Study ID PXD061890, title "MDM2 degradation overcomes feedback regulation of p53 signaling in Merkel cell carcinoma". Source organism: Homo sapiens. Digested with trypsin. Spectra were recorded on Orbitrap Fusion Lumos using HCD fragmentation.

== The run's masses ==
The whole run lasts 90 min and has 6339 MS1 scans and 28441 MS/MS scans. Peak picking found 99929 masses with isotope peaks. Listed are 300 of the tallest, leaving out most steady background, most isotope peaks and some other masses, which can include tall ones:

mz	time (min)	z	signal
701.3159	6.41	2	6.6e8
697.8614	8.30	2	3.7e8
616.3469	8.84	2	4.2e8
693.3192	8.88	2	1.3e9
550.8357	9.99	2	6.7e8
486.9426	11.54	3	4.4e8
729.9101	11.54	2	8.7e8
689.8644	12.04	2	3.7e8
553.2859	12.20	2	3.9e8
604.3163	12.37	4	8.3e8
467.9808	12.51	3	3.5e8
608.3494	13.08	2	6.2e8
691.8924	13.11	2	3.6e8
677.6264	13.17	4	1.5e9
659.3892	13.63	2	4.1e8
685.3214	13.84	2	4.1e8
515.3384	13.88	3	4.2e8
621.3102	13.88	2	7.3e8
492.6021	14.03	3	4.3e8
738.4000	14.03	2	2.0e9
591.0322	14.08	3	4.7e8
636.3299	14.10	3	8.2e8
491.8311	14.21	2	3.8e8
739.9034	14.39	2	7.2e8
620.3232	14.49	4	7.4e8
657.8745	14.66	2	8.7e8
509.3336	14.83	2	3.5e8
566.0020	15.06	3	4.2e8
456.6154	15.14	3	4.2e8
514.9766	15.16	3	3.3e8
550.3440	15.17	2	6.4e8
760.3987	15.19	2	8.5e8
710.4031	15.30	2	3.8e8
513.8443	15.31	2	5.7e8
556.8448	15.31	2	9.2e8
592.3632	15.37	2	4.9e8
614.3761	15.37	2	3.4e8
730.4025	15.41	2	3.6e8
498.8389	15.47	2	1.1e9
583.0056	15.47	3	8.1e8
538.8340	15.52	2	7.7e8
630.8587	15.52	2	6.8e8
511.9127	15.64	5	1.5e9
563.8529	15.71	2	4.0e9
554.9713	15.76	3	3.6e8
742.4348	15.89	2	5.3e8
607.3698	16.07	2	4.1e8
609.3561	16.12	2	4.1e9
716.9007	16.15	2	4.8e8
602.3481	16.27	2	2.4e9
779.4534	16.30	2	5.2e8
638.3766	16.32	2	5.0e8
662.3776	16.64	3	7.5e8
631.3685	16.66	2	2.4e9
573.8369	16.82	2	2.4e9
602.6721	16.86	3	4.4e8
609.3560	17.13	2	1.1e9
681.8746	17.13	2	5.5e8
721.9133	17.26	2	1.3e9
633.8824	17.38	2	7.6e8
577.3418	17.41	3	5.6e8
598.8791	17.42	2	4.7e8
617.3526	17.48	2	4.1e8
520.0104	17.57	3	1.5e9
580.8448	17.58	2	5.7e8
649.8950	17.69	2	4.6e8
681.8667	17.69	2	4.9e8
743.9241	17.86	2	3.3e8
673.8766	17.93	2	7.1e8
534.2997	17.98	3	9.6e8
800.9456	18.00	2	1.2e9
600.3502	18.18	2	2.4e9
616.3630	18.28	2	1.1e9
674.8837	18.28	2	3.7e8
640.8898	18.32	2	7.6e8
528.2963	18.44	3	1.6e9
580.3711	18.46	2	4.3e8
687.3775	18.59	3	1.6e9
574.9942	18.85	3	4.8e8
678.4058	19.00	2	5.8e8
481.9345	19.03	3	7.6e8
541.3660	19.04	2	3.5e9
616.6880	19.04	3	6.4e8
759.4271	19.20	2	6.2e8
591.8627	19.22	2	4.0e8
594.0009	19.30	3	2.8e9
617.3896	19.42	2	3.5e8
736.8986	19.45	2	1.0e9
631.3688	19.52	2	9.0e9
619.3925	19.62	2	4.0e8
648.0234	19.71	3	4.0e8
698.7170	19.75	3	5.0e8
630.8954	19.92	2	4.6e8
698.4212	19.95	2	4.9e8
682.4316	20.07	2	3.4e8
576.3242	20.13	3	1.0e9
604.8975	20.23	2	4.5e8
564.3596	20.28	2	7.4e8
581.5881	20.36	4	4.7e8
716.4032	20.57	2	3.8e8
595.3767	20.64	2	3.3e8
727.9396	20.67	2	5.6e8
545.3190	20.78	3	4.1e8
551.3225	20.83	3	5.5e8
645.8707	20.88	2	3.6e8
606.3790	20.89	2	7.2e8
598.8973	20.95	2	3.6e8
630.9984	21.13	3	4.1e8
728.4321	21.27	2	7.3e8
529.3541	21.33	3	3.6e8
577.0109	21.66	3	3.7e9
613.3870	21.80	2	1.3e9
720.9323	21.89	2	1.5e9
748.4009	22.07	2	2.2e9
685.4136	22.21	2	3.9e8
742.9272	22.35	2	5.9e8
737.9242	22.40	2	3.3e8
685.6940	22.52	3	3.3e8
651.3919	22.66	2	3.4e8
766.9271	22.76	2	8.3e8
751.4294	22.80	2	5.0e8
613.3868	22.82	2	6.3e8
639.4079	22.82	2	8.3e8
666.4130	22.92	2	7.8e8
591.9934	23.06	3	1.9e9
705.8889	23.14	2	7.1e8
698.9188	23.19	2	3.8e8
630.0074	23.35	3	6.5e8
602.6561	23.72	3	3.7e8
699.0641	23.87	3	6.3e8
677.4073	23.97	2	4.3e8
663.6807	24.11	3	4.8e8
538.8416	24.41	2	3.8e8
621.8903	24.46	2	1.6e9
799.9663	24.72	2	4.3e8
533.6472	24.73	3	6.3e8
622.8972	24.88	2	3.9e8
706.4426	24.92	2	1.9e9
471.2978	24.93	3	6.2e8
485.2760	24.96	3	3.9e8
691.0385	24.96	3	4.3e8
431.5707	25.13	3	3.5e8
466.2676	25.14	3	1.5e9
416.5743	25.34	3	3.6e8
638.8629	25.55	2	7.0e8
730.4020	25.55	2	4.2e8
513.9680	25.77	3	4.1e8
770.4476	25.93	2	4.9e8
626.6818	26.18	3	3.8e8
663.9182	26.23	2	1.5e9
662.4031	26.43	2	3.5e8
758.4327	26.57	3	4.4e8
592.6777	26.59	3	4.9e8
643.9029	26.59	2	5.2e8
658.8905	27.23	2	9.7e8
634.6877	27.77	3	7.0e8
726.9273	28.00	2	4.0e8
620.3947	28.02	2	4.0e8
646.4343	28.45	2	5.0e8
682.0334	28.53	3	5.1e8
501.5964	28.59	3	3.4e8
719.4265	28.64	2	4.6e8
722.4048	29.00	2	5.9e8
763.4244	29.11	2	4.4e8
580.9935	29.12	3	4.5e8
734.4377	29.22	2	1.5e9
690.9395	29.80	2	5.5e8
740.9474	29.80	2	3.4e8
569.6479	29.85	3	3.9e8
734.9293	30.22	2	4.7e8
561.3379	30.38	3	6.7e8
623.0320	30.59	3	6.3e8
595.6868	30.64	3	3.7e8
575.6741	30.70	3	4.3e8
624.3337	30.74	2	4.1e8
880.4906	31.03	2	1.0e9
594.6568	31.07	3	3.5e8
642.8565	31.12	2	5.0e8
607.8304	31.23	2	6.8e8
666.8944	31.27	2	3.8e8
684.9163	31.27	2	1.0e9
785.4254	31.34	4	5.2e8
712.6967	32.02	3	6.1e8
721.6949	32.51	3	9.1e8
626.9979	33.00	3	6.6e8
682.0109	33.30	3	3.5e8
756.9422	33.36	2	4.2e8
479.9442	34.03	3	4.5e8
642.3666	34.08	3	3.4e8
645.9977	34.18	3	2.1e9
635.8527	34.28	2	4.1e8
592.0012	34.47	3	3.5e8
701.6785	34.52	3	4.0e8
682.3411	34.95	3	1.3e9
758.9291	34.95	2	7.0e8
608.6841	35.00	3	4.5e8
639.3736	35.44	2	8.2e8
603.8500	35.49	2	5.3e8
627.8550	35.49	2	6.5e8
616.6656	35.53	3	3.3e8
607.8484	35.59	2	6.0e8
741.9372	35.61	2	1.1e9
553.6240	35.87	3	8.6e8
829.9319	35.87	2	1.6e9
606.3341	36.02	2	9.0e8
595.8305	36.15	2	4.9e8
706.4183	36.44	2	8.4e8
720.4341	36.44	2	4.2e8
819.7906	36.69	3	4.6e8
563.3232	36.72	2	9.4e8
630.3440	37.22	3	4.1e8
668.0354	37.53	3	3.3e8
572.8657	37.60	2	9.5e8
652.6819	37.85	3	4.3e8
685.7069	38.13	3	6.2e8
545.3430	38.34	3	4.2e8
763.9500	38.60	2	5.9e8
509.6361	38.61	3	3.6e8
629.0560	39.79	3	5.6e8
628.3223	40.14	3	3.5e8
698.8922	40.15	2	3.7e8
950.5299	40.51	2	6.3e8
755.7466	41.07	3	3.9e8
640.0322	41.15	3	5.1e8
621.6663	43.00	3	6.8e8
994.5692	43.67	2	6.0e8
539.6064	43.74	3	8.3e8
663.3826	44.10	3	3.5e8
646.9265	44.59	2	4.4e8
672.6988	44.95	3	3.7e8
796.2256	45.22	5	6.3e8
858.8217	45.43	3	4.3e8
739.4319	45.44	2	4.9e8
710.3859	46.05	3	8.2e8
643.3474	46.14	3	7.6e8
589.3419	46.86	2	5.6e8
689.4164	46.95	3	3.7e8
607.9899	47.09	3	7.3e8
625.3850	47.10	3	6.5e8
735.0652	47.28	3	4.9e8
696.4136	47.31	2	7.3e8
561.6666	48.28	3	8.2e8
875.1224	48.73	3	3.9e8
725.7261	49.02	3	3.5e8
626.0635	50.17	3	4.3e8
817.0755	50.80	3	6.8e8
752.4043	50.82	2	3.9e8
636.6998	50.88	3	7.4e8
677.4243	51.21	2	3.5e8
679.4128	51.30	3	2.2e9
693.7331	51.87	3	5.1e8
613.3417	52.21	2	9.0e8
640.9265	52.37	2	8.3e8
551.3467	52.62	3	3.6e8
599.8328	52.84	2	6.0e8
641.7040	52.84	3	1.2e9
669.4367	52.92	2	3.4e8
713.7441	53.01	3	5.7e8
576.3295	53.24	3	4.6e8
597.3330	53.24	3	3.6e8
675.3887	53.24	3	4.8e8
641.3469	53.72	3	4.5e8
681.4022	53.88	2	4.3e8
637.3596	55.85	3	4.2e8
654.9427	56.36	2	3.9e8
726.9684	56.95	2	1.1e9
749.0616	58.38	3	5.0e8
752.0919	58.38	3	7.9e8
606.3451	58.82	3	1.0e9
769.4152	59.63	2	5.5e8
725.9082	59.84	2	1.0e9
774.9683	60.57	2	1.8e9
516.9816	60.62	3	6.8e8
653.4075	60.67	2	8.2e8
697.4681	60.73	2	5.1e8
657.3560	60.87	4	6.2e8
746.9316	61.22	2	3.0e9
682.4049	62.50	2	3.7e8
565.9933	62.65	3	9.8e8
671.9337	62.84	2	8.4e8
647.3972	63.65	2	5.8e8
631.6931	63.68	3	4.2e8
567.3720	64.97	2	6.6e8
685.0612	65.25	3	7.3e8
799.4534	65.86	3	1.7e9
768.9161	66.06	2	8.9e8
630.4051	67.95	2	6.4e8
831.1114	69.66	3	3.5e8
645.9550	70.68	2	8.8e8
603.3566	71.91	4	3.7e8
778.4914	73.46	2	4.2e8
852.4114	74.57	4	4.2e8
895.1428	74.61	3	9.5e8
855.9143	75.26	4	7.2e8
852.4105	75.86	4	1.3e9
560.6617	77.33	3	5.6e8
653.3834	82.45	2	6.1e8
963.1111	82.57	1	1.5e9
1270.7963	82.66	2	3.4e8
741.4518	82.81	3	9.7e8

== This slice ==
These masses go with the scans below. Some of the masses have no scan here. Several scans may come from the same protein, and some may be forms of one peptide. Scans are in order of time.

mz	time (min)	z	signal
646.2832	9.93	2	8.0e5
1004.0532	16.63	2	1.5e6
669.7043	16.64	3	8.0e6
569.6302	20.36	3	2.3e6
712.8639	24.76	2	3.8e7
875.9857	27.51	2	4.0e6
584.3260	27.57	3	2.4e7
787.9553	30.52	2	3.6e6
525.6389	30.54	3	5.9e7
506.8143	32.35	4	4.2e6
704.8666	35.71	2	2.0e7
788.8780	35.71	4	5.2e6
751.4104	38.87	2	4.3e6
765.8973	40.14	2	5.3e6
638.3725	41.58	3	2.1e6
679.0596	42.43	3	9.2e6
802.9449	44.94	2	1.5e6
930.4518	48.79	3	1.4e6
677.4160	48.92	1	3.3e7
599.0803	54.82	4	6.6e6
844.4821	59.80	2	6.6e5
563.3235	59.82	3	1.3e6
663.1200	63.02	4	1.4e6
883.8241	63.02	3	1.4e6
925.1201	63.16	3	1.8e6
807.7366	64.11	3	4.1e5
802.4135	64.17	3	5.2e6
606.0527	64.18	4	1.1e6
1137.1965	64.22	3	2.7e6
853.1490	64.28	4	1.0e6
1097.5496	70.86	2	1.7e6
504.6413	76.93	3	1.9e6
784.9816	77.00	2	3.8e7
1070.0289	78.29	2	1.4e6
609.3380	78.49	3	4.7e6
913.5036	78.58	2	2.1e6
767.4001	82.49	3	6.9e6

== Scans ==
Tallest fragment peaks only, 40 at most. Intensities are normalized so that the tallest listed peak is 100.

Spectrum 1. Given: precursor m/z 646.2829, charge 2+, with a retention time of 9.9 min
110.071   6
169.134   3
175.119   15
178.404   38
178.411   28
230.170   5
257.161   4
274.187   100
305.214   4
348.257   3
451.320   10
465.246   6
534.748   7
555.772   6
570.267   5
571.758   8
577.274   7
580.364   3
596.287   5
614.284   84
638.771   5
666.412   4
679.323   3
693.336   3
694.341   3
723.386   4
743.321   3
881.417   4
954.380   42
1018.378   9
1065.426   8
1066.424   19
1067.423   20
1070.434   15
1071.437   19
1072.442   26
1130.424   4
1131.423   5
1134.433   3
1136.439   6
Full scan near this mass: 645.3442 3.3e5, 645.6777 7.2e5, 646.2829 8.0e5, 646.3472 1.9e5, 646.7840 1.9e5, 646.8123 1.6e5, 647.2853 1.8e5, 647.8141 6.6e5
Labelled peaks:
175.12: y1
274.19: y2
465.25: b1
596.29: b2
743.32: b3
1018.38: b5
257.16: y2-NH3
679.32: b3-CH4SO
954.38: b5-CH4SO
614.28: precursor-CH4SO++
305.21: whole tag
Shortlist:
* [+304.2071]-C[+57.0215]MM[+15.9949]C[+57.0215]DVR | very high, 98%
Source protein: YY1-associated factor 2 (YAF2, Q8IY57)

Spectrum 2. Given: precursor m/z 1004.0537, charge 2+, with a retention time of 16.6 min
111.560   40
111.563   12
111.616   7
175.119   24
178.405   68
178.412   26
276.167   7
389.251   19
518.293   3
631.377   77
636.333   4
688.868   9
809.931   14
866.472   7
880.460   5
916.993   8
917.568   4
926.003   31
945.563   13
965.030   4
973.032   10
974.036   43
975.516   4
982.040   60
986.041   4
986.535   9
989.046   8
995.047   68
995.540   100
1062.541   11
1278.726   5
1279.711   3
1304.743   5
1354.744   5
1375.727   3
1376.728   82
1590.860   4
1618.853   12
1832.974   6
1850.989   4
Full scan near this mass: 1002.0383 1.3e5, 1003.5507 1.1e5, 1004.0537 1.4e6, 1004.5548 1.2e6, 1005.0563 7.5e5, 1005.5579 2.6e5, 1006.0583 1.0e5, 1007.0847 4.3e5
Labelled peaks:
175.12: y1
276.17: y2
389.25: y3
518.29: y4
631.38: y5
975.52: y8
1062.54: y9
945.56: b3
1376.73: b7
688.87: b7++
1618.85: b9
809.93: b9++
866.47: b10++
1832.97: b11
916.99: b11++
917.57: a3
1590.86: a9
995.05: precursor-H2O++
995.54: precursor-NH3++
Shortlist:
* [+304.2071]-K[+304.2071]GESQTDIEITR with a sodium ion in place of a proton (+21.982 Da); the site is not settled | high, 90%
Source protein: T-complex protein 1 subunit gamma (CCT3, P49368)

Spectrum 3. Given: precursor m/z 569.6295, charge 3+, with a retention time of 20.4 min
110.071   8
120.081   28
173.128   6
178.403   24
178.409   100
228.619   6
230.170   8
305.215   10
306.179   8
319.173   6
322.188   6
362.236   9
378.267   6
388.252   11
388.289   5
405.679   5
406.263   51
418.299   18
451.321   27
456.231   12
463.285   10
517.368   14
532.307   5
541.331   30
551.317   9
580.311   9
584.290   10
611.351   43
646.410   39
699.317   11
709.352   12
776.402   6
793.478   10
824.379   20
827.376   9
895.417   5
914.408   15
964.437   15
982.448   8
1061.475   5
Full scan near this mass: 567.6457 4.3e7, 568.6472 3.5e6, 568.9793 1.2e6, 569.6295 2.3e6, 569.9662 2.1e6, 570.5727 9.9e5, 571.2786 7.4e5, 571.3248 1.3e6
Labelled peaks:
319.17: y3
456.23: y4
228.62: y4++
584.29: y5
699.32: y6
827.38: y7
914.41: y8
1061.48: y9
418.30: b1
517.37: b2
646.41: b3
793.48: b4
405.68: y7-NH3++
110.07: imm(H)
120.08: imm(F)
305.22: whole tag
Shortlist:
* [+304.2071]-IVEFSQDQHGSR | very high, 99%
Source protein: Isoform 3 of Pumilio homolog 2 (PUM2, Q8TB72-3) (or a close relative)

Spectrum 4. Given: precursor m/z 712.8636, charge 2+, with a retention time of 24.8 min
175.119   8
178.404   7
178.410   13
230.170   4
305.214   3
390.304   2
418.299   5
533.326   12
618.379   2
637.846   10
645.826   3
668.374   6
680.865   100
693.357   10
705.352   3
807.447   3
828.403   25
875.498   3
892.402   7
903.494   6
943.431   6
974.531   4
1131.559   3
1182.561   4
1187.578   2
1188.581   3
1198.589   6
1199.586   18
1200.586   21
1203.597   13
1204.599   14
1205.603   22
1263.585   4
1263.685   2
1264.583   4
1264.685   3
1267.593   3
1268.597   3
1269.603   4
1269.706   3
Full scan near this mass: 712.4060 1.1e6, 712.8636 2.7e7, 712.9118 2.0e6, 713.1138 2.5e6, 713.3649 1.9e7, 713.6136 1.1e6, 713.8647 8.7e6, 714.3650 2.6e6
Labelled peaks:
175.12: y1
892.40: y7
418.30: b1
533.33: b2
693.36: b3
903.49: b5
974.53: b6
668.37: y6-CH4SO
828.40: y7-CH4SO
943.43: y8-CH4SO
390.30: a1
875.50: a5
680.87: precursor-CH4SO++
305.21: whole tag
Shortlist:
* [+304.2071]-LDC[+57.0215]PLAM[+15.9949]ER | high, 90%
Source protein: Vacuolar protein sorting-associated protein 28 homolog (VPS28, Q9UK41)

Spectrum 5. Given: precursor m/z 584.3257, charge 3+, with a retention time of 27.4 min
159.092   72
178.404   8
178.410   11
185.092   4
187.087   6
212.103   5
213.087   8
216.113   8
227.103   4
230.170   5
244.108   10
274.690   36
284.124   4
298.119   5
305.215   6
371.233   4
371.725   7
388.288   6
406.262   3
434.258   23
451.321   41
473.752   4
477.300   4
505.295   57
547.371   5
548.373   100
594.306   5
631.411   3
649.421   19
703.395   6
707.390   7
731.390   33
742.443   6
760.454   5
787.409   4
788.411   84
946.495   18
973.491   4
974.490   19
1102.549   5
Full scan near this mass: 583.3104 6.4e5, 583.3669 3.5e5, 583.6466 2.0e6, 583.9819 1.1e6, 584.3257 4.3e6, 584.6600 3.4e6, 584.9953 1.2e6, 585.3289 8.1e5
Labelled peaks:
451.32: y1
548.37: y2
274.69: y2++
649.42: y3
434.26: b1
505.30: b2
731.39: b4
788.41: b5
974.49: b6
1102.55: b7
631.41: y3-H2O
760.45: y4-NH3
406.26: a1
477.30: a2
703.40: a4
946.50: a6
216.11: internal-GW-CO
227.10: internal-PE
244.11: internal-GW
284.12: internal-PEG
159.09: imm(W)
305.22: whole tag
Shortlist:
* [+304.2071]-EAPEGWQTPK[+304.2071] | very high, 99%
Source protein: Small ribosomal subunit protein mS38 (AURKAIP1, Q9NWT8)

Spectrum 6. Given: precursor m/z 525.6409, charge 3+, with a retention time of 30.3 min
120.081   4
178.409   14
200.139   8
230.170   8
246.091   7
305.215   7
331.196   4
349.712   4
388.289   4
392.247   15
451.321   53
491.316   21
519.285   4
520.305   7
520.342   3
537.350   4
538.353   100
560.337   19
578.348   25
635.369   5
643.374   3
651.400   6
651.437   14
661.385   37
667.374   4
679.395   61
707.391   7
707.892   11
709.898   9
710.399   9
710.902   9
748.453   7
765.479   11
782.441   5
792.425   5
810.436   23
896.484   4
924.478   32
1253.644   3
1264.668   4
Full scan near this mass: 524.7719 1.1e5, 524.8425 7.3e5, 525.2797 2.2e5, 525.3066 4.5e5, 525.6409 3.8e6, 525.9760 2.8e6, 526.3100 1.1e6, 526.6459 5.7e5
Labelled peaks:
451.32: y1
538.35: y2
651.44: y3
765.48: y4
392.25: b1
491.32: b2
578.35: b3
679.40: b4
810.44: b5
924.48: b6
520.34: y2-H2O
748.45: y4-NH3
560.34: b3-H2O
661.39: b4-H2O
792.43: b5-H2O
651.40: a4
782.44: a5
896.48: a6
246.09: internal-MN
305.22: whole tag
Shortlist:
* [+304.2071]-SVSTMNLSK[+304.2071] | very high, 99%
Source protein: Ensconsin (MAP7, Q14244)

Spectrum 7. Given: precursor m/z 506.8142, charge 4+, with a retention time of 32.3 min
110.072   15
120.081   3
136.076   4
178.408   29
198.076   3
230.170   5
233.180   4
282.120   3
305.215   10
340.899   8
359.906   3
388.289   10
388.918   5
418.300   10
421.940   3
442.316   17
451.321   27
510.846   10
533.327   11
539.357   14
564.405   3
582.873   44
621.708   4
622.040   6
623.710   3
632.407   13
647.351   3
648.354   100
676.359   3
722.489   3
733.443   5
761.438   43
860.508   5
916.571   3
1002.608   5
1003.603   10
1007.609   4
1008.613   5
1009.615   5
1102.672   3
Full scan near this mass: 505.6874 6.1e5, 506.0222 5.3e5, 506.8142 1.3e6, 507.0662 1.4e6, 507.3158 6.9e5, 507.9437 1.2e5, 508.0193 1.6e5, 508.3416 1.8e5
Labelled peaks:
451.32: y1
442.32: y2++
510.85: y3++
340.90: y3+++
539.36: y4++
359.91: y4+++
582.87: y5++
388.92: y5+++
632.41: y6++
421.94: y6+++
418.30: b1
533.33: b2
648.35: b3
761.44: b4
860.51: b5
733.44: a4
282.12: internal-SGH
110.07: imm(H)
305.22: whole tag
Shortlist:
* [+304.2071]-IDDIVSGHK[+304.2071]K[+304.2071] | very high, 99%
Source protein: T-complex protein 1 subunit gamma (CCT3, P49368)

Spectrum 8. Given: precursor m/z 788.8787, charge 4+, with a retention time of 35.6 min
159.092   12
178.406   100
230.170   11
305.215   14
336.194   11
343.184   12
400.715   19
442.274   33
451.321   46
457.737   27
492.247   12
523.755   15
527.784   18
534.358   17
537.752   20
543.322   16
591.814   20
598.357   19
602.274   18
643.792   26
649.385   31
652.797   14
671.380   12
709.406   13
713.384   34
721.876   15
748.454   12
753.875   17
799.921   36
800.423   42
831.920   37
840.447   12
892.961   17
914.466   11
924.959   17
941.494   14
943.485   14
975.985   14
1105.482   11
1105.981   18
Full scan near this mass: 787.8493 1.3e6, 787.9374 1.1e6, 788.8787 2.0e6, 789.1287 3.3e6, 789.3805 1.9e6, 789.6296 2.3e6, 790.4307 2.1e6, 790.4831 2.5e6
Labelled peaks:
451.32: y1
598.36: y2
713.38: y3
753.88: y11++
831.92: y13++
924.96: y14++
442.27: b1
543.32: b2
671.38: b3
336.19: b3++
800.42: b4
400.72: b4++
914.47: b5
457.74: b5++
537.75: b6++
602.27: b7++
652.80: b8++
534.36: y2-CH4SO
649.39: y3-CH4SO
748.45: y4-CH4SO
721.88: y11-CH4SO++
799.92: y13-CH4SO++
892.96: y14-CH4SO++
643.79: b8-H2O++
1105.48: b17-H2O++
1105.98: b17-NH3++
159.09: imm(W)
305.22: whole tag
Shortlist:
* [+304.2071]-HTQENC[+57.0215]ETWGVNGETGTLVDM[+15.9949]K[+304.2071] and a sodium ion in place of a proton (+21.982 Da), position not fixed by the fragments | high, 90%
Source protein: T-complex protein 1 subunit gamma (CCT3, P49368)

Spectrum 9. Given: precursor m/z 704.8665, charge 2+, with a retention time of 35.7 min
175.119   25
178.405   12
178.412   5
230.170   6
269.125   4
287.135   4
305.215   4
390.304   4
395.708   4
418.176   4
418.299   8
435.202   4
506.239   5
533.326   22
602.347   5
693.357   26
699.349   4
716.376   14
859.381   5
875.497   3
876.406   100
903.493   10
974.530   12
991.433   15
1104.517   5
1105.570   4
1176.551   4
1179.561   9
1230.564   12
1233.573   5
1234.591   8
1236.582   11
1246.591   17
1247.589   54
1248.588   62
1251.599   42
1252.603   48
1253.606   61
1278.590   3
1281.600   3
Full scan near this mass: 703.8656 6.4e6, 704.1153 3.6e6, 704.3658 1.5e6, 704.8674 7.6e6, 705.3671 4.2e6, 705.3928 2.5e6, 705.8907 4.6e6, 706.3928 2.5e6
Compared with scan 4, this peptide measures about 15.99 Da lighter. Shared peaks include scan 4's b1, b2, b3, b5, b6 and y1. Moved by the same mass: that scan's y7 to 876.41.
Labelled peaks:
175.12: y1
435.20: y3
506.24: y4
716.38: y6
876.41: y7
991.43: y8
418.30: b1
533.33: b2
693.36: b3
903.49: b5
974.53: b6
1105.57: b7
287.14: y2-NH3
418.18: y3-NH3
699.35: y6-NH3
859.38: y7-NH3
390.30: a1
875.50: a5
305.22: whole tag
Shortlist:
* [+304.2071]-LDC[+57.0215]PLAMER | very high, 99%
Source protein: Vacuolar protein sorting-associated protein 28 homolog (VPS28, Q9UK41)

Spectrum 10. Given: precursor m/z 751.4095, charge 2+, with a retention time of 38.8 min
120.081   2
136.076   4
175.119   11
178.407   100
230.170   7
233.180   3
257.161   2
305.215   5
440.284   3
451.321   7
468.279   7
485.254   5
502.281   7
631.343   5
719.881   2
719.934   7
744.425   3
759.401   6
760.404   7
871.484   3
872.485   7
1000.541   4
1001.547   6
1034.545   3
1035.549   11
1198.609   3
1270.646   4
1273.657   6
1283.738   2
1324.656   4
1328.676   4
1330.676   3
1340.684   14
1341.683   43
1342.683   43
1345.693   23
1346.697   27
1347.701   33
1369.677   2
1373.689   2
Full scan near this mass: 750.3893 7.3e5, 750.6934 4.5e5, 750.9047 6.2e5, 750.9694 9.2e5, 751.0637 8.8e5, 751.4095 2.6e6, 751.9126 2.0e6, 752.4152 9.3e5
Labelled peaks:
175.12: y1
502.28: y4
871.48: y7
1034.55: y8
468.28: b1
631.34: b2
759.40: b3
872.49: b4
1000.54: b5
257.16: y2-NH3
485.25: y4-NH3
440.28: a1
136.08: imm(Y)
305.22: whole tag
Shortlist:
* [+304.2071]-YYQLQPMVR | very high, 99%
Source protein: BTB/POZ domain-containing protein KCTD15 (KCTD15, Q96SI1)

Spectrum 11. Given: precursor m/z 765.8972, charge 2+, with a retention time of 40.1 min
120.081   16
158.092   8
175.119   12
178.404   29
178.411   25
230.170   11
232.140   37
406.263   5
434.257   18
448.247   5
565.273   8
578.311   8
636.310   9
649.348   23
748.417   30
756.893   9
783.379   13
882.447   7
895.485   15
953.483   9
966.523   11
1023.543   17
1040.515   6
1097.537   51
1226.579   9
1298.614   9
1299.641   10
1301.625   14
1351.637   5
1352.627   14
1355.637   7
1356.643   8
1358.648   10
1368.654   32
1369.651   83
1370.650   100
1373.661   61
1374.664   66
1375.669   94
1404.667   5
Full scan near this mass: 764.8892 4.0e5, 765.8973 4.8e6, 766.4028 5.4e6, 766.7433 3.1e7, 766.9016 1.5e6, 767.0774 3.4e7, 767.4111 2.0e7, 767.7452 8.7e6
Labelled peaks:
175.12: y1
232.14: y2
565.27: y5
636.31: y6
783.38: y7
882.45: y8
953.48: y9
1040.52: y10
1097.54: y11
434.26: b1
578.31: b3
649.35: b4
748.42: b5
895.49: b6
966.52: b7
1023.54: b8
158.09: y1-NH3
406.26: a1
756.89: precursor-H2O++
120.08: imm(F)
Shortlist:
* [+304.2071]-EGSAVFAGFEGR | very high, 99%
Source protein: MSL complex subunit 3 (MSL3, Q8N5Y2)

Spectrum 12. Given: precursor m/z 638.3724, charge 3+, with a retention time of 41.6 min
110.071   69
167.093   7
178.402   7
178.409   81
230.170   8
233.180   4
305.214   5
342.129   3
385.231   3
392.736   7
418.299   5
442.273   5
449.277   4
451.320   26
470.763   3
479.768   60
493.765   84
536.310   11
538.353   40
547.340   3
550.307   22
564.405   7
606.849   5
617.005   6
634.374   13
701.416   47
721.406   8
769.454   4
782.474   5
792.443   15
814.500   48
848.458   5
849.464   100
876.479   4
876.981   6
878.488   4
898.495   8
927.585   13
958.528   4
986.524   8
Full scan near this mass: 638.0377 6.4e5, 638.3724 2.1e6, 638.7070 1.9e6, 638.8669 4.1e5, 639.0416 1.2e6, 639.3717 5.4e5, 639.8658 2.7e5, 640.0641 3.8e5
Labelled peaks:
451.32: y1
538.35: y2
701.42: y3
814.50: y4
927.59: y5
418.30: b1
634.37: b3
721.41: b4
792.44: b5
849.46: b6
986.52: b7
493.77: b7++
550.31: b8++
606.85: b9++
958.53: a7
110.07: imm(H)
305.21: whole tag
Shortlist:
* [+304.2071]-ITDSAGHILYSK[+304.2071] | very high, 99%
Source protein: Transmembrane emp24 domain-containing protein 10 (TMED10, P49755)

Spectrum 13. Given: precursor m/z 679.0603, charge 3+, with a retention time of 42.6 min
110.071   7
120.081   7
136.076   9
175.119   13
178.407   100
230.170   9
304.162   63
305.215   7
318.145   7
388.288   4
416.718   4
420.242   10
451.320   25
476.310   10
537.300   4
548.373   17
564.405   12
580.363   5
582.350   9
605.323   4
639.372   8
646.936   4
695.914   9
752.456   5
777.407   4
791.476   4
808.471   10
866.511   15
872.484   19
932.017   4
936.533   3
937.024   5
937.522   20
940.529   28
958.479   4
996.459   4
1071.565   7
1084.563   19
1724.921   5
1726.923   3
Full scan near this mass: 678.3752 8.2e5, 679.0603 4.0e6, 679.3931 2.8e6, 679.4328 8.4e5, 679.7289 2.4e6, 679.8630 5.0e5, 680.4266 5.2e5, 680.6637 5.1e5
Labelled peaks:
175.12: y1
304.16: y2
872.48: y7
1084.56: y9
808.47: y11++
420.24: b1
476.31: b3++
582.35: b5++
639.37: b6++
695.91: b7++
752.46: b8++
866.51: b10++
305.22: whole tag
Shortlist:
* [+304.2071]-DVK[+304.2071]PDNILLDER | very high, 99%
Source protein: Serine/threonine-protein kinase 32C (STK32C, Q86UX6)

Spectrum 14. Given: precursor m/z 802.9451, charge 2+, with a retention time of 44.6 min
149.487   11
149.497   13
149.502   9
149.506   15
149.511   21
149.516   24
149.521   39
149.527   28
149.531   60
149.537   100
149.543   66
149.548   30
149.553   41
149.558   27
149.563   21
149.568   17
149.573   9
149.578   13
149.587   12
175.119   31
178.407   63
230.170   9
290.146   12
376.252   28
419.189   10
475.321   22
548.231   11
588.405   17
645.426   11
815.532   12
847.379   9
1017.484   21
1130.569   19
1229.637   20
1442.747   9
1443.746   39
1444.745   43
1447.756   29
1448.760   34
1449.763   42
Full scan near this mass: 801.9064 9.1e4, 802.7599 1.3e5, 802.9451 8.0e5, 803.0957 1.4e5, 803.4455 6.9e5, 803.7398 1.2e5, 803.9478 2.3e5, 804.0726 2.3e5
Labelled peaks:
175.12: y1
290.15: y2
419.19: y3
548.23: y4
847.38: y7
1017.48: y9
1130.57: y10
1229.64: y11
376.25: b1
475.32: b2
588.41: b3
645.43: b4
815.53: b6
Shortlist:
* [+304.2071]-AVIGIGIEEEDR | very high, 99%
Source protein: Pre-mRNA-processing factor 6 (PRPF6, O94906)

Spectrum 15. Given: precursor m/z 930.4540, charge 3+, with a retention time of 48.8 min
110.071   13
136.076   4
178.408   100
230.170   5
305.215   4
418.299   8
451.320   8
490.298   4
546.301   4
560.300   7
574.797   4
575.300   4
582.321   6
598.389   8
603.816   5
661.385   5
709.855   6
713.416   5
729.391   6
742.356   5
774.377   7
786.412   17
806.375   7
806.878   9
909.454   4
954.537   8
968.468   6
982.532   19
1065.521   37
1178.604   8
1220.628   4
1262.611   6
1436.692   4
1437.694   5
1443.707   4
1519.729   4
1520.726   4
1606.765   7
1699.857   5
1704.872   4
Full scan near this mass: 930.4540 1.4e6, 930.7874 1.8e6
Labelled peaks:
490.30: y4
968.47: y8
1065.52: y9
1178.60: y10
1436.69: y12
582.32: b2
729.39: b3
786.41: b4
982.53: b6
560.30: b7++
603.82: b8++
806.38: b11++
1519.73: y13-CH4SO
1606.77: y14-CH4SO
954.54: a6
110.07: imm(H)
136.08: imm(Y)
305.22: whole tag
806.88: b11++ isotope
1437.69: y12 isotope
1520.73: y13-CH4SO isotope
Shortlist:
* [+304.2071]-NYFGPVHSM[+15.9949]EELPGYEETLTR | very high, 99%
Source protein: E3 ubiquitin-protein ligase RNF123 (RNF123, Q5XPI4)

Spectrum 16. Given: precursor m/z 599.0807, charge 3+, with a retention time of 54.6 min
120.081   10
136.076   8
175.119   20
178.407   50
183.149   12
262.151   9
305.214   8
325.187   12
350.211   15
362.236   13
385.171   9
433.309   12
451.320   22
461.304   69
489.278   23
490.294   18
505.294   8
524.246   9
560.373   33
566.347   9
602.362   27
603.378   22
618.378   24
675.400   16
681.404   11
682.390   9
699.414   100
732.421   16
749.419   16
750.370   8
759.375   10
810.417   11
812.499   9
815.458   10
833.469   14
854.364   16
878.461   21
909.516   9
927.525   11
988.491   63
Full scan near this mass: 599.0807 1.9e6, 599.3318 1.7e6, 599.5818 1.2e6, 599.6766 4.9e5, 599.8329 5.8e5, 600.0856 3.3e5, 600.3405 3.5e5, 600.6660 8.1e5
Labelled peaks: nothing assigned
Shortlist: not identified

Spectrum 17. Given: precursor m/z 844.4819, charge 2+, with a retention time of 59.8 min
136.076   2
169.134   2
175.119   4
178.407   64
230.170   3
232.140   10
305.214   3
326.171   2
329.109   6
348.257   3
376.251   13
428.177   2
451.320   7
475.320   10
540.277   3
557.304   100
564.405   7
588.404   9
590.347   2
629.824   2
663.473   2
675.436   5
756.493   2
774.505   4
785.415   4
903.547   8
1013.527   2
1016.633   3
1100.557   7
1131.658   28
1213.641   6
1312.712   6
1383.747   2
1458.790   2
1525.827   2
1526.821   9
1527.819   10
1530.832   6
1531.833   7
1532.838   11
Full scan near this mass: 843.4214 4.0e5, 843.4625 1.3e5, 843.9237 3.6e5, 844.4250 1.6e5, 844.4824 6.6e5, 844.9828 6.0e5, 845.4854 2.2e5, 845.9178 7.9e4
Labelled peaks:
175.12: y1
232.14: y2
557.30: y5
785.42: y7
1013.53: y9
1100.56: y10
1213.64: y11
1312.71: y12
376.25: b1
475.32: b2
588.40: b3
675.44: b4
774.51: b5
903.55: b6
1016.63: b7
1131.66: b8
540.28: y5-NH3
756.49: b5-H2O
348.26: a1
326.17: internal-LDP
305.21: whole tag
Shortlist:
* [+304.2071]-AVLSVELDPVEGR | very high, 99%
Source protein: E3 ubiquitin-protein ligase RNF123 (RNF123, Q5XPI4)

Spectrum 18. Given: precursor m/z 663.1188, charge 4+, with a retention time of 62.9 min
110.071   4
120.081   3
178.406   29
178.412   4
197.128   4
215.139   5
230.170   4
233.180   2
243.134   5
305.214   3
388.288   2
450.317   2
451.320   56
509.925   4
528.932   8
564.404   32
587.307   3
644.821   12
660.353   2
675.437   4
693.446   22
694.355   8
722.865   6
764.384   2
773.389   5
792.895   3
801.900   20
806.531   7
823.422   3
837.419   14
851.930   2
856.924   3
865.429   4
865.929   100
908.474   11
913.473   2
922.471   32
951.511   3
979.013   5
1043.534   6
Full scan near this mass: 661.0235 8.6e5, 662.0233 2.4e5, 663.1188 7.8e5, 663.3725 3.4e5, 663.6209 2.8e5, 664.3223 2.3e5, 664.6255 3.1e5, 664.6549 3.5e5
Labelled peaks:
451.32: y1
564.40: y2
693.45: y3
806.53: y4
660.35: b3
587.31: b7++
644.82: b8++
694.36: b9++
722.87: b10++
773.39: b11++
801.90: b12++
837.42: b13++
865.93: b14++
922.47: b15++
979.01: b16++
1043.53: b17++
675.44: y3-H2O
764.38: b11-H2O++
792.90: b12-H2O++
856.92: b14-H2O++
913.47: b15-H2O++
215.14: internal-EL-CO
243.13: internal-EL
305.21: whole tag
Shortlist:
* [+304.2071]-PEELREDDVGTGAGLLEIK[+304.2071] | very high, 99%
Source protein: T-complex protein 1 subunit gamma (CCT3, P49368)

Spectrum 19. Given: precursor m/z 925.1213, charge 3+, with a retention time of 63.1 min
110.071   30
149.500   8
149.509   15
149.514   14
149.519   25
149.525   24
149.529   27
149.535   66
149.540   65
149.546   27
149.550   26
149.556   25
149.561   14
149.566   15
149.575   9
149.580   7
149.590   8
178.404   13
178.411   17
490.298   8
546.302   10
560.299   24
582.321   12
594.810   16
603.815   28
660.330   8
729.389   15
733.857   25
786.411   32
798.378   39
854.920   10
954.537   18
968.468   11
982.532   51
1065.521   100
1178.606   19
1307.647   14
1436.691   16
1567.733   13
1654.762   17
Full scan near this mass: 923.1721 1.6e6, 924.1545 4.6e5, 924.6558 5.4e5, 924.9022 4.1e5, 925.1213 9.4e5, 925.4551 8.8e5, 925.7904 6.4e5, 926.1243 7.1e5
Against scan 15, the neutral mass is about 16.00 Da lighter. Recurring here: scan 15's b6, b7++, b8++, y4, y8, y9, y10 and y12. Moved by the same mass, divided by the ion's charge: scan 15's b11++ to 798.38.
Labelled peaks:
490.30: y4
968.47: y8
1065.52: y9
1178.61: y10
1307.65: y11
1436.69: y12
1567.73: y13
1654.76: y14
582.32: b2
729.39: b3
786.41: b4
982.53: b6
560.30: b7++
603.82: b8++
733.86: b10++
798.38: b11++
854.92: b12++
594.81: b8-H2O++
660.33: b9-H2O++
954.54: a6
110.07: imm(H)
Shortlist:
* [+304.2071]-NYFGPVHSMEELPGYEETLTR | very high, 99%
Source protein: E3 ubiquitin-protein ligase RNF123 (RNF123, Q5XPI4)

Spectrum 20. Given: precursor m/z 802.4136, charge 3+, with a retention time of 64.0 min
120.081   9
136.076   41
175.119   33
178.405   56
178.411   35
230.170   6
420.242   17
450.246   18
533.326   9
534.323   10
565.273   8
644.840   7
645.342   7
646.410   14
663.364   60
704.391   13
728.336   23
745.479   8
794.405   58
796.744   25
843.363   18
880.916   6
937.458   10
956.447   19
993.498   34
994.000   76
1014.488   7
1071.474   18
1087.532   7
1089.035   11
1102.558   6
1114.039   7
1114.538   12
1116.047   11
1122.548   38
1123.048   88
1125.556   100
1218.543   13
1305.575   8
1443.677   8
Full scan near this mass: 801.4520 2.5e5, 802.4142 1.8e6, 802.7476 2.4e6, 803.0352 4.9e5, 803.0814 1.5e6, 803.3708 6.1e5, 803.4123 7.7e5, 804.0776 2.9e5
Labelled peaks:
175.12: y1
993.50: y20++
420.24: b1
533.33: b2
646.41: b3
745.48: b4
796.74: precursor-NH3+++
136.08: imm(Y)
994.00: y20++ isotope
Shortlist:
* [+304.2071]-DLLVTGAYEISDQSGGAGGLR with a sodium ion in place of a proton (+21.982 Da) (unlocalised) | low, 40%
Source protein: Transmembrane emp24 domain-containing protein 10 (TMED10, P49755), if the peptide is right

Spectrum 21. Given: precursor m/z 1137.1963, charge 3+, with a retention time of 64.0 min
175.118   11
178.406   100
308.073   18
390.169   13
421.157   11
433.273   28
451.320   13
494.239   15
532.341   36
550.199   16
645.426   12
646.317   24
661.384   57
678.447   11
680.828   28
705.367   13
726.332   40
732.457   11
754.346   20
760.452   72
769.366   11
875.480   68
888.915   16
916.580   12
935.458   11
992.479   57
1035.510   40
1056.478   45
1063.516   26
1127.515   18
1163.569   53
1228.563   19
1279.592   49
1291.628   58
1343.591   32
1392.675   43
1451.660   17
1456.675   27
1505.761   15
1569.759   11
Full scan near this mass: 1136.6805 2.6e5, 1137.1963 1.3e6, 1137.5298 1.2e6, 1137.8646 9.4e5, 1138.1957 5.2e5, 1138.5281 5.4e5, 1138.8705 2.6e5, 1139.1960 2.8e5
Labelled peaks:
175.12: y1
494.24: y4
769.37: y6
1056.48: y9
1127.52: y10
1228.56: y11
1343.59: y12
1456.68: y13
1569.76: y14
433.27: b1
532.34: b2
661.38: b3
760.45: b4
875.48: b5
1035.51: b6
1163.57: b7
1291.63: b8
1451.66: b9
705.37: y6-CH4SO
935.46: y8-CH4SO
992.48: y9-CH4SO
1063.52: y10-CH4SO
1279.59: y12-CH4SO
1392.68: y13-CH4SO
1505.76: y14-CH4SO
732.46: a4
308.07: internal-C[+57.0215]M[+15.9949]
390.17: internal-M[+15.9949]LE
421.16: internal-C[+57.0215]M[+15.9949]L
550.20: internal-C[+57.0215]M[+15.9949]LE
Shortlist:
* [+304.2071]-QVEVDC[+57.0215]QQC[+57.0215]M[+15.9949]LEILDTAGTEQFTAM[+15.9949]R | very high, 99%
Source protein: Ras-related protein Rap-1A (RAP1A, P62834)

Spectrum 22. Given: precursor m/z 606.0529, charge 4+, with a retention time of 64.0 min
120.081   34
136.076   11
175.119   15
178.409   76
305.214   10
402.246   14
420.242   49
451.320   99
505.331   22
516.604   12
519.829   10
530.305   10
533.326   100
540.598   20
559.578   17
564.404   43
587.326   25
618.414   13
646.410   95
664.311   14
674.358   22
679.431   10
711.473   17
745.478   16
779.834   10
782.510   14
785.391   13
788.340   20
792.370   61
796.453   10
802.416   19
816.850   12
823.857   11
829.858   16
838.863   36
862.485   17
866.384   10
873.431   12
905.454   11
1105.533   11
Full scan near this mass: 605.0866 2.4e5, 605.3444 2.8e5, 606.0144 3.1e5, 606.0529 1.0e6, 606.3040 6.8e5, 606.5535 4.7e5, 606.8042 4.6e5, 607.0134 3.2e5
Labelled peaks:
175.12: y1
402.25: y4
530.31: y6
587.33: y7
674.36: y8
802.42: y9
788.34: y16++
838.86: y17++
420.24: b1
533.33: b2
646.41: b3
745.48: b4
785.39: y9-NH3
829.86: y17-H2O++
505.33: a2
618.41: a3
136.08: imm(Y)
305.21: whole tag
Shortlist:
* [+304.2071]-DLLVTGAYEISDQSGGAGGLR with a calcium ion in place of two protons (+37.947 Da); the site is not settled | high, 90%
Source protein: Transmembrane emp24 domain-containing protein 10 (TMED10, P49755)

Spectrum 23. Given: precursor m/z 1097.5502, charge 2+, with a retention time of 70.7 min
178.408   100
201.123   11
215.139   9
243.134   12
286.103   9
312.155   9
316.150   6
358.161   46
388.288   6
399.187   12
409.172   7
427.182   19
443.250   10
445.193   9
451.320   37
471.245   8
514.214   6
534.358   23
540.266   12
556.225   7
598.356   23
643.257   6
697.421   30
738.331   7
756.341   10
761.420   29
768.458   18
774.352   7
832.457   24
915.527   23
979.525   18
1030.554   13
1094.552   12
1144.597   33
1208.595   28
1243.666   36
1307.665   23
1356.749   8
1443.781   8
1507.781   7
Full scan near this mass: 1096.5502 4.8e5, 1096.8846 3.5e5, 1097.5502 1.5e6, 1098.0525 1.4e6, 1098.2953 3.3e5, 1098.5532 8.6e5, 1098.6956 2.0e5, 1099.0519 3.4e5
Labelled peaks:
451.32: y1
598.36: y2
761.42: y3
832.46: y4
979.53: y5
1094.55: y6
1208.60: y7
1307.67: y8
1507.78: y10
243.13: b2
358.16: b3
471.25: b4
774.35: b7
534.36: y2-CH4SO
697.42: y3-CH4SO
768.46: y4-CH4SO
915.53: y5-CH4SO
1030.55: y6-CH4SO
1144.60: y7-CH4SO
1243.67: y8-CH4SO
1356.75: y9-CH4SO
1443.78: y10-CH4SO
540.27: b5-H2O
756.34: b7-H2O
215.14: a2
443.25: a4
201.12: internal-LS
316.15: internal-DLS
445.19: internal-EDLS
Shortlist:
* LEDLSESIVNDFAYM[+15.9949]K[+304.2071] | very high, 99%
Source protein: Transmembrane emp24 domain-containing protein 10 (TMED10, P49755)

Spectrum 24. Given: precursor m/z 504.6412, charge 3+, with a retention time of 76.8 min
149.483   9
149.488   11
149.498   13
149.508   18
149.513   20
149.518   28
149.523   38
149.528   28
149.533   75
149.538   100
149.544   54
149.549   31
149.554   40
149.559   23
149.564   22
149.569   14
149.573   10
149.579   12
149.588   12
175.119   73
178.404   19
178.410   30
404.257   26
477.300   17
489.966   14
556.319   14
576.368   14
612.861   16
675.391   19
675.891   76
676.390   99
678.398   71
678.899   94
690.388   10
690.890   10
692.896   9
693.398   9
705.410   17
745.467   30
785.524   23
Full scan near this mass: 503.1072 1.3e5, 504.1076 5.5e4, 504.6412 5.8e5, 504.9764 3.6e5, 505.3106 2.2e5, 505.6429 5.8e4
Labelled peaks:
175.12: y1
785.52: y7
477.30: b2
576.37: b3
Shortlist:
* [+304.2071]-TAVETAVLLLR plus a sodium ion in place of a proton (+21.982 Da), site not determined | very low, 35%
Source protein: T-complex protein 1 subunit gamma (CCT3, P49368), if the peptide is right

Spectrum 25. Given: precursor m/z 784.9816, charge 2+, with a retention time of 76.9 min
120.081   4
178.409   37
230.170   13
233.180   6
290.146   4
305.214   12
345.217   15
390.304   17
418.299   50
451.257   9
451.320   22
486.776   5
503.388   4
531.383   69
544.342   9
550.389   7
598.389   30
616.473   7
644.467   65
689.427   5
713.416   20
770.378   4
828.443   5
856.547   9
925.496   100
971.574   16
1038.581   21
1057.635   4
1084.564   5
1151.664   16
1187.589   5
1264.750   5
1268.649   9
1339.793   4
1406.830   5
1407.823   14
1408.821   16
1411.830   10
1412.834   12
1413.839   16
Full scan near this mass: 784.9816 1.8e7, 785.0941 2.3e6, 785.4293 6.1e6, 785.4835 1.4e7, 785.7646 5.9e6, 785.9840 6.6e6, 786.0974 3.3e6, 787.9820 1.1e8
Labelled peaks:
451.32: y1
598.39: y2
713.42: y3
828.44: y4
925.50: y5
1038.58: y6
1151.66: y7
418.30: b1
531.38: b2
644.47: b3
856.55: b5
971.57: b6
390.30: a1
503.39: a2
616.47: a3
120.08: imm(F)
305.21: whole tag
Shortlist:
* [+304.2071]-LLLPDDFK[+304.2071] | moderate, 80%
* [+304.2071]-LLIPDDFK[+304.2071] | very low, 20%
Leucine and isoleucine cannot be told apart here.
Source protein: BTB/POZ domain-containing protein KCTD15 (KCTD15, Q96SI1) (or a close relative)

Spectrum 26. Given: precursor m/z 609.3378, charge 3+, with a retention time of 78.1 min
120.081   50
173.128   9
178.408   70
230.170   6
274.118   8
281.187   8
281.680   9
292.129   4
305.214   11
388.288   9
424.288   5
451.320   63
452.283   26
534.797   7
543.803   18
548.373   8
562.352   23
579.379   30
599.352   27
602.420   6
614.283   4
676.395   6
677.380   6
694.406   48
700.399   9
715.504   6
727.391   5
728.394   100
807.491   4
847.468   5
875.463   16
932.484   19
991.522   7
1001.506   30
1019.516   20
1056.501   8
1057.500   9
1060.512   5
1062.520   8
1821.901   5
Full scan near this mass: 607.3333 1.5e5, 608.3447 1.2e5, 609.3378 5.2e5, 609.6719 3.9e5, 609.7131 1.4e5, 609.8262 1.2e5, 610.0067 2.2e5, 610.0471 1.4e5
Labelled peaks:
451.32: y1
579.38: y2
694.41: y3
807.49: y4
452.28: b1
599.35: b2
728.39: b3
875.46: b4
932.48: b5
1019.52: b6
562.35: y2-NH3
281.68: y2-NH3++
676.40: y3-H2O
677.38: y3-NH3
1001.51: b6-H2O
424.29: a1
700.40: a3
847.47: a4
991.52: a6
274.12: internal-FGS-H2O
292.13: internal-FGS
120.08: imm(F)
305.21: whole tag
Shortlist:
* [+304.2071]-FFEFGSLDQK[+304.2071] | very high, 99%
Source protein: Isoform 3 of Pumilio homolog 2 (PUM2, Q8TB72-3) (or a close relative)

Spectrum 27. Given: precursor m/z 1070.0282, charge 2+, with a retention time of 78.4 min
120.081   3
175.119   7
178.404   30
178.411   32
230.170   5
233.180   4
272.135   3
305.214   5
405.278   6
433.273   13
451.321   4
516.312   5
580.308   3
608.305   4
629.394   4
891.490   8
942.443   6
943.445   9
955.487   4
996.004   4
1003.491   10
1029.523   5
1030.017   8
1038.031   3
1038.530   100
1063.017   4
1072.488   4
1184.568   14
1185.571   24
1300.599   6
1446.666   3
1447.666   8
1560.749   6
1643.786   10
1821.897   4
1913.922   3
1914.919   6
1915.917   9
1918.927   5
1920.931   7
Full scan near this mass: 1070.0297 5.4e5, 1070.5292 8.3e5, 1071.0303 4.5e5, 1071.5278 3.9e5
Labelled peaks:
175.12: y1
942.44: y8
1184.57: y10
1446.67: y12
433.27: b1
580.31: b2
955.49: b5
272.14: y2-NH3
516.31: b2-CH4SO
629.39: b3-CH4SO
891.49: b5-CH4SO
405.28: a1
1038.03: precursor-CH4SO++
120.08: imm(F)
305.21: whole tag
Shortlist:
* [+304.2071]-QM[+15.9949]LFDLESAYNAFNR | high, 90%
Source protein: Vacuolar protein sorting-associated protein 28 homolog (VPS28, Q9UK41)

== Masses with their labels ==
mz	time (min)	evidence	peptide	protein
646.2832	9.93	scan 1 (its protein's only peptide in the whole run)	[+304.2071]-C[+57.0215]MM[+15.9949]C[+57.0215]DVR	YAF2 (rests on one peptide)
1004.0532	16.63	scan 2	[+304.2071]-K[+304.2071]GESQTDIEITR with a sodium ion in place of a proton (+21.982 Da); the site is not settled	CCT3
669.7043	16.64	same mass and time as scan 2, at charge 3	[+304.2071]-K[+304.2071]GESQTDIEITR with a sodium ion in place of a proton (+21.982 Da) (unlocalised)	CCT3
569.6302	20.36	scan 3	[+304.2071]-IVEFSQDQHGSR	PUM2 (or a close relative)
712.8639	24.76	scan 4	[+304.2071]-LDC[+57.0215]PLAM[+15.9949]ER	VPS28
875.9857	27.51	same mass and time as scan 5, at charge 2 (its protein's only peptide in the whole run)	[+304.2071]-EAPEGWQTPK[+304.2071]	AURKAIP1 (rests on one peptide)
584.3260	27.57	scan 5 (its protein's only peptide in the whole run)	[+304.2071]-EAPEGWQTPK[+304.2071]	AURKAIP1 (rests on one peptide)
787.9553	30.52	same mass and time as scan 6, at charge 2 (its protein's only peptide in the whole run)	[+304.2071]-SVSTMNLSK[+304.2071]	MAP7 (rests on one peptide)
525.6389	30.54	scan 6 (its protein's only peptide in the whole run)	[+304.2071]-SVSTMNLSK[+304.2071]	MAP7 (rests on one peptide)
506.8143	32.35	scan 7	[+304.2071]-IDDIVSGHK[+304.2071]K[+304.2071]	CCT3
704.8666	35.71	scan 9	[+304.2071]-LDC[+57.0215]PLAMER	VPS28
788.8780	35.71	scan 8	[+304.2071]-HTQENC[+57.0215]ETWGVNGETGTLVDM[+15.9949]K[+304.2071] plus a sodium ion in place of a proton (+21.982 Da), site not determined	CCT3
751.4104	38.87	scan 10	[+304.2071]-YYQLQPMVR	KCTD15
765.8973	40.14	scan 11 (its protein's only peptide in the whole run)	[+304.2071]-EGSAVFAGFEGR	MSL3 (rests on one peptide)
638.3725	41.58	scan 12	[+304.2071]-ITDSAGHILYSK[+304.2071]	TMED10
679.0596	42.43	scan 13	[+304.2071]-DVK[+304.2071]PDNILLDER	STK32C
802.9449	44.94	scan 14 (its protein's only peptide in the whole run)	[+304.2071]-AVIGIGIEEEDR	PRPF6 (rests on one peptide)
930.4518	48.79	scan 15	[+304.2071]-NYFGPVHSM[+15.9949]EELPGYEETLTR	RNF123
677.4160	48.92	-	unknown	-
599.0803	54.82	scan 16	unknown	-
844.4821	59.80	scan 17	[+304.2071]-AVLSVELDPVEGR	RNF123
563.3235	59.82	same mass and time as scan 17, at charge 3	[+304.2071]-AVLSVELDPVEGR	RNF123
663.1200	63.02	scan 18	[+304.2071]-PEELREDDVGTGAGLLEIK[+304.2071]	CCT3
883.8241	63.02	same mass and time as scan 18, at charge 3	[+304.2071]-PEELREDDVGTGAGLLEIK[+304.2071]	CCT3
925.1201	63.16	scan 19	[+304.2071]-NYFGPVHSMEELPGYEETLTR	RNF123
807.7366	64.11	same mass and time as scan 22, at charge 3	[+304.2071]-DLLVTGAYEISDQSGGAGGLR + a calcium ion in place of two protons (+37.947 Da) (site open)	TMED10
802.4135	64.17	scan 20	[+304.2071]-DLLVTGAYEISDQSGGAGGLR with a sodium ion in place of a proton (+21.982 Da); the site is not settled (only a guess)	TMED10, if the peptide is right
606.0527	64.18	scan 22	[+304.2071]-DLLVTGAYEISDQSGGAGGLR and a calcium ion in place of two protons (+37.947 Da), position not fixed by the fragments	TMED10
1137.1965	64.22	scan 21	[+304.2071]-QVEVDC[+57.0215]QQC[+57.0215]M[+15.9949]LEILDTAGTEQFTAM[+15.9949]R	RAP1A
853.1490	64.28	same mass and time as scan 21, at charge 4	[+304.2071]-QVEVDC[+57.0215]QQC[+57.0215]M[+15.9949]LEILDTAGTEQFTAM[+15.9949]R	RAP1A
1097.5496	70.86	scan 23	LEDLSESIVNDFAYM[+15.9949]K[+304.2071]	TMED10
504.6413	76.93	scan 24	[+304.2071]-TAVETAVLLLR with a sodium ion in place of a proton (+21.982 Da) (unlocalised) (only a guess)	CCT3, if the peptide is right
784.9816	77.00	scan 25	[+304.2071]-LLLPDDFK[+304.2071] (I or L uncertain)	KCTD15 (or a close relative)
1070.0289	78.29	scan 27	[+304.2071]-QM[+15.9949]LFDLESAYNAFNR	VPS28
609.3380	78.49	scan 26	[+304.2071]-FFEFGSLDQK[+304.2071]	PUM2 (or a close relative)
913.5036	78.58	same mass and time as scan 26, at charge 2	[+304.2071]-FFEFGSLDQK[+304.2071]	PUM2 (or a close relative)
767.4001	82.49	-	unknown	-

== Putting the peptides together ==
- Scans 2, 7, 8 and 18: 4 peptides of T-complex protein 1 subunit gamma (CCT3, P49368). These scans cover residues 249-260, 335-353, 470-491 and 519-528 of its 545 residues. Scan 24 may belong here too.
- Scans 3 and 26: 2 peptides of Isoform 3 of Pumilio homolog 2 (PUM2, Q8TB72-3). These scans cover residues 731-742 and 783-792 of its 1064 residues. Each could also come from a close relative.
- Scans 4, 9 and 27: 2 peptides of Vacuolar protein sorting-associated protein 28 homolog (VPS28, Q9UK41). These scans cover residues 101-109 and 203-217 of its 221 residues.
- Scans 10 and 25: 2 peptides of BTB/POZ domain-containing protein KCTD15 (KCTD15, Q96SI1). These scans cover residues 122-129 and 140-148 of its 283 residues. 1 of the peptides could also come from a close relative.
- Scans 12, 22 and 23: 3 peptides of Transmembrane emp24 domain-containing protein 10 (TMED10, P49755). These scans cover residues 51-71, 76-87 and 154-169 of its 219 residues. Scan 20 may belong here too.
- Scans 15, 17 and 19: 2 peptides of E3 ubiquitin-protein ligase RNF123 (RNF123, Q5XPI4). These scans cover residues 284-296 and 879-899 of its 1314 residues.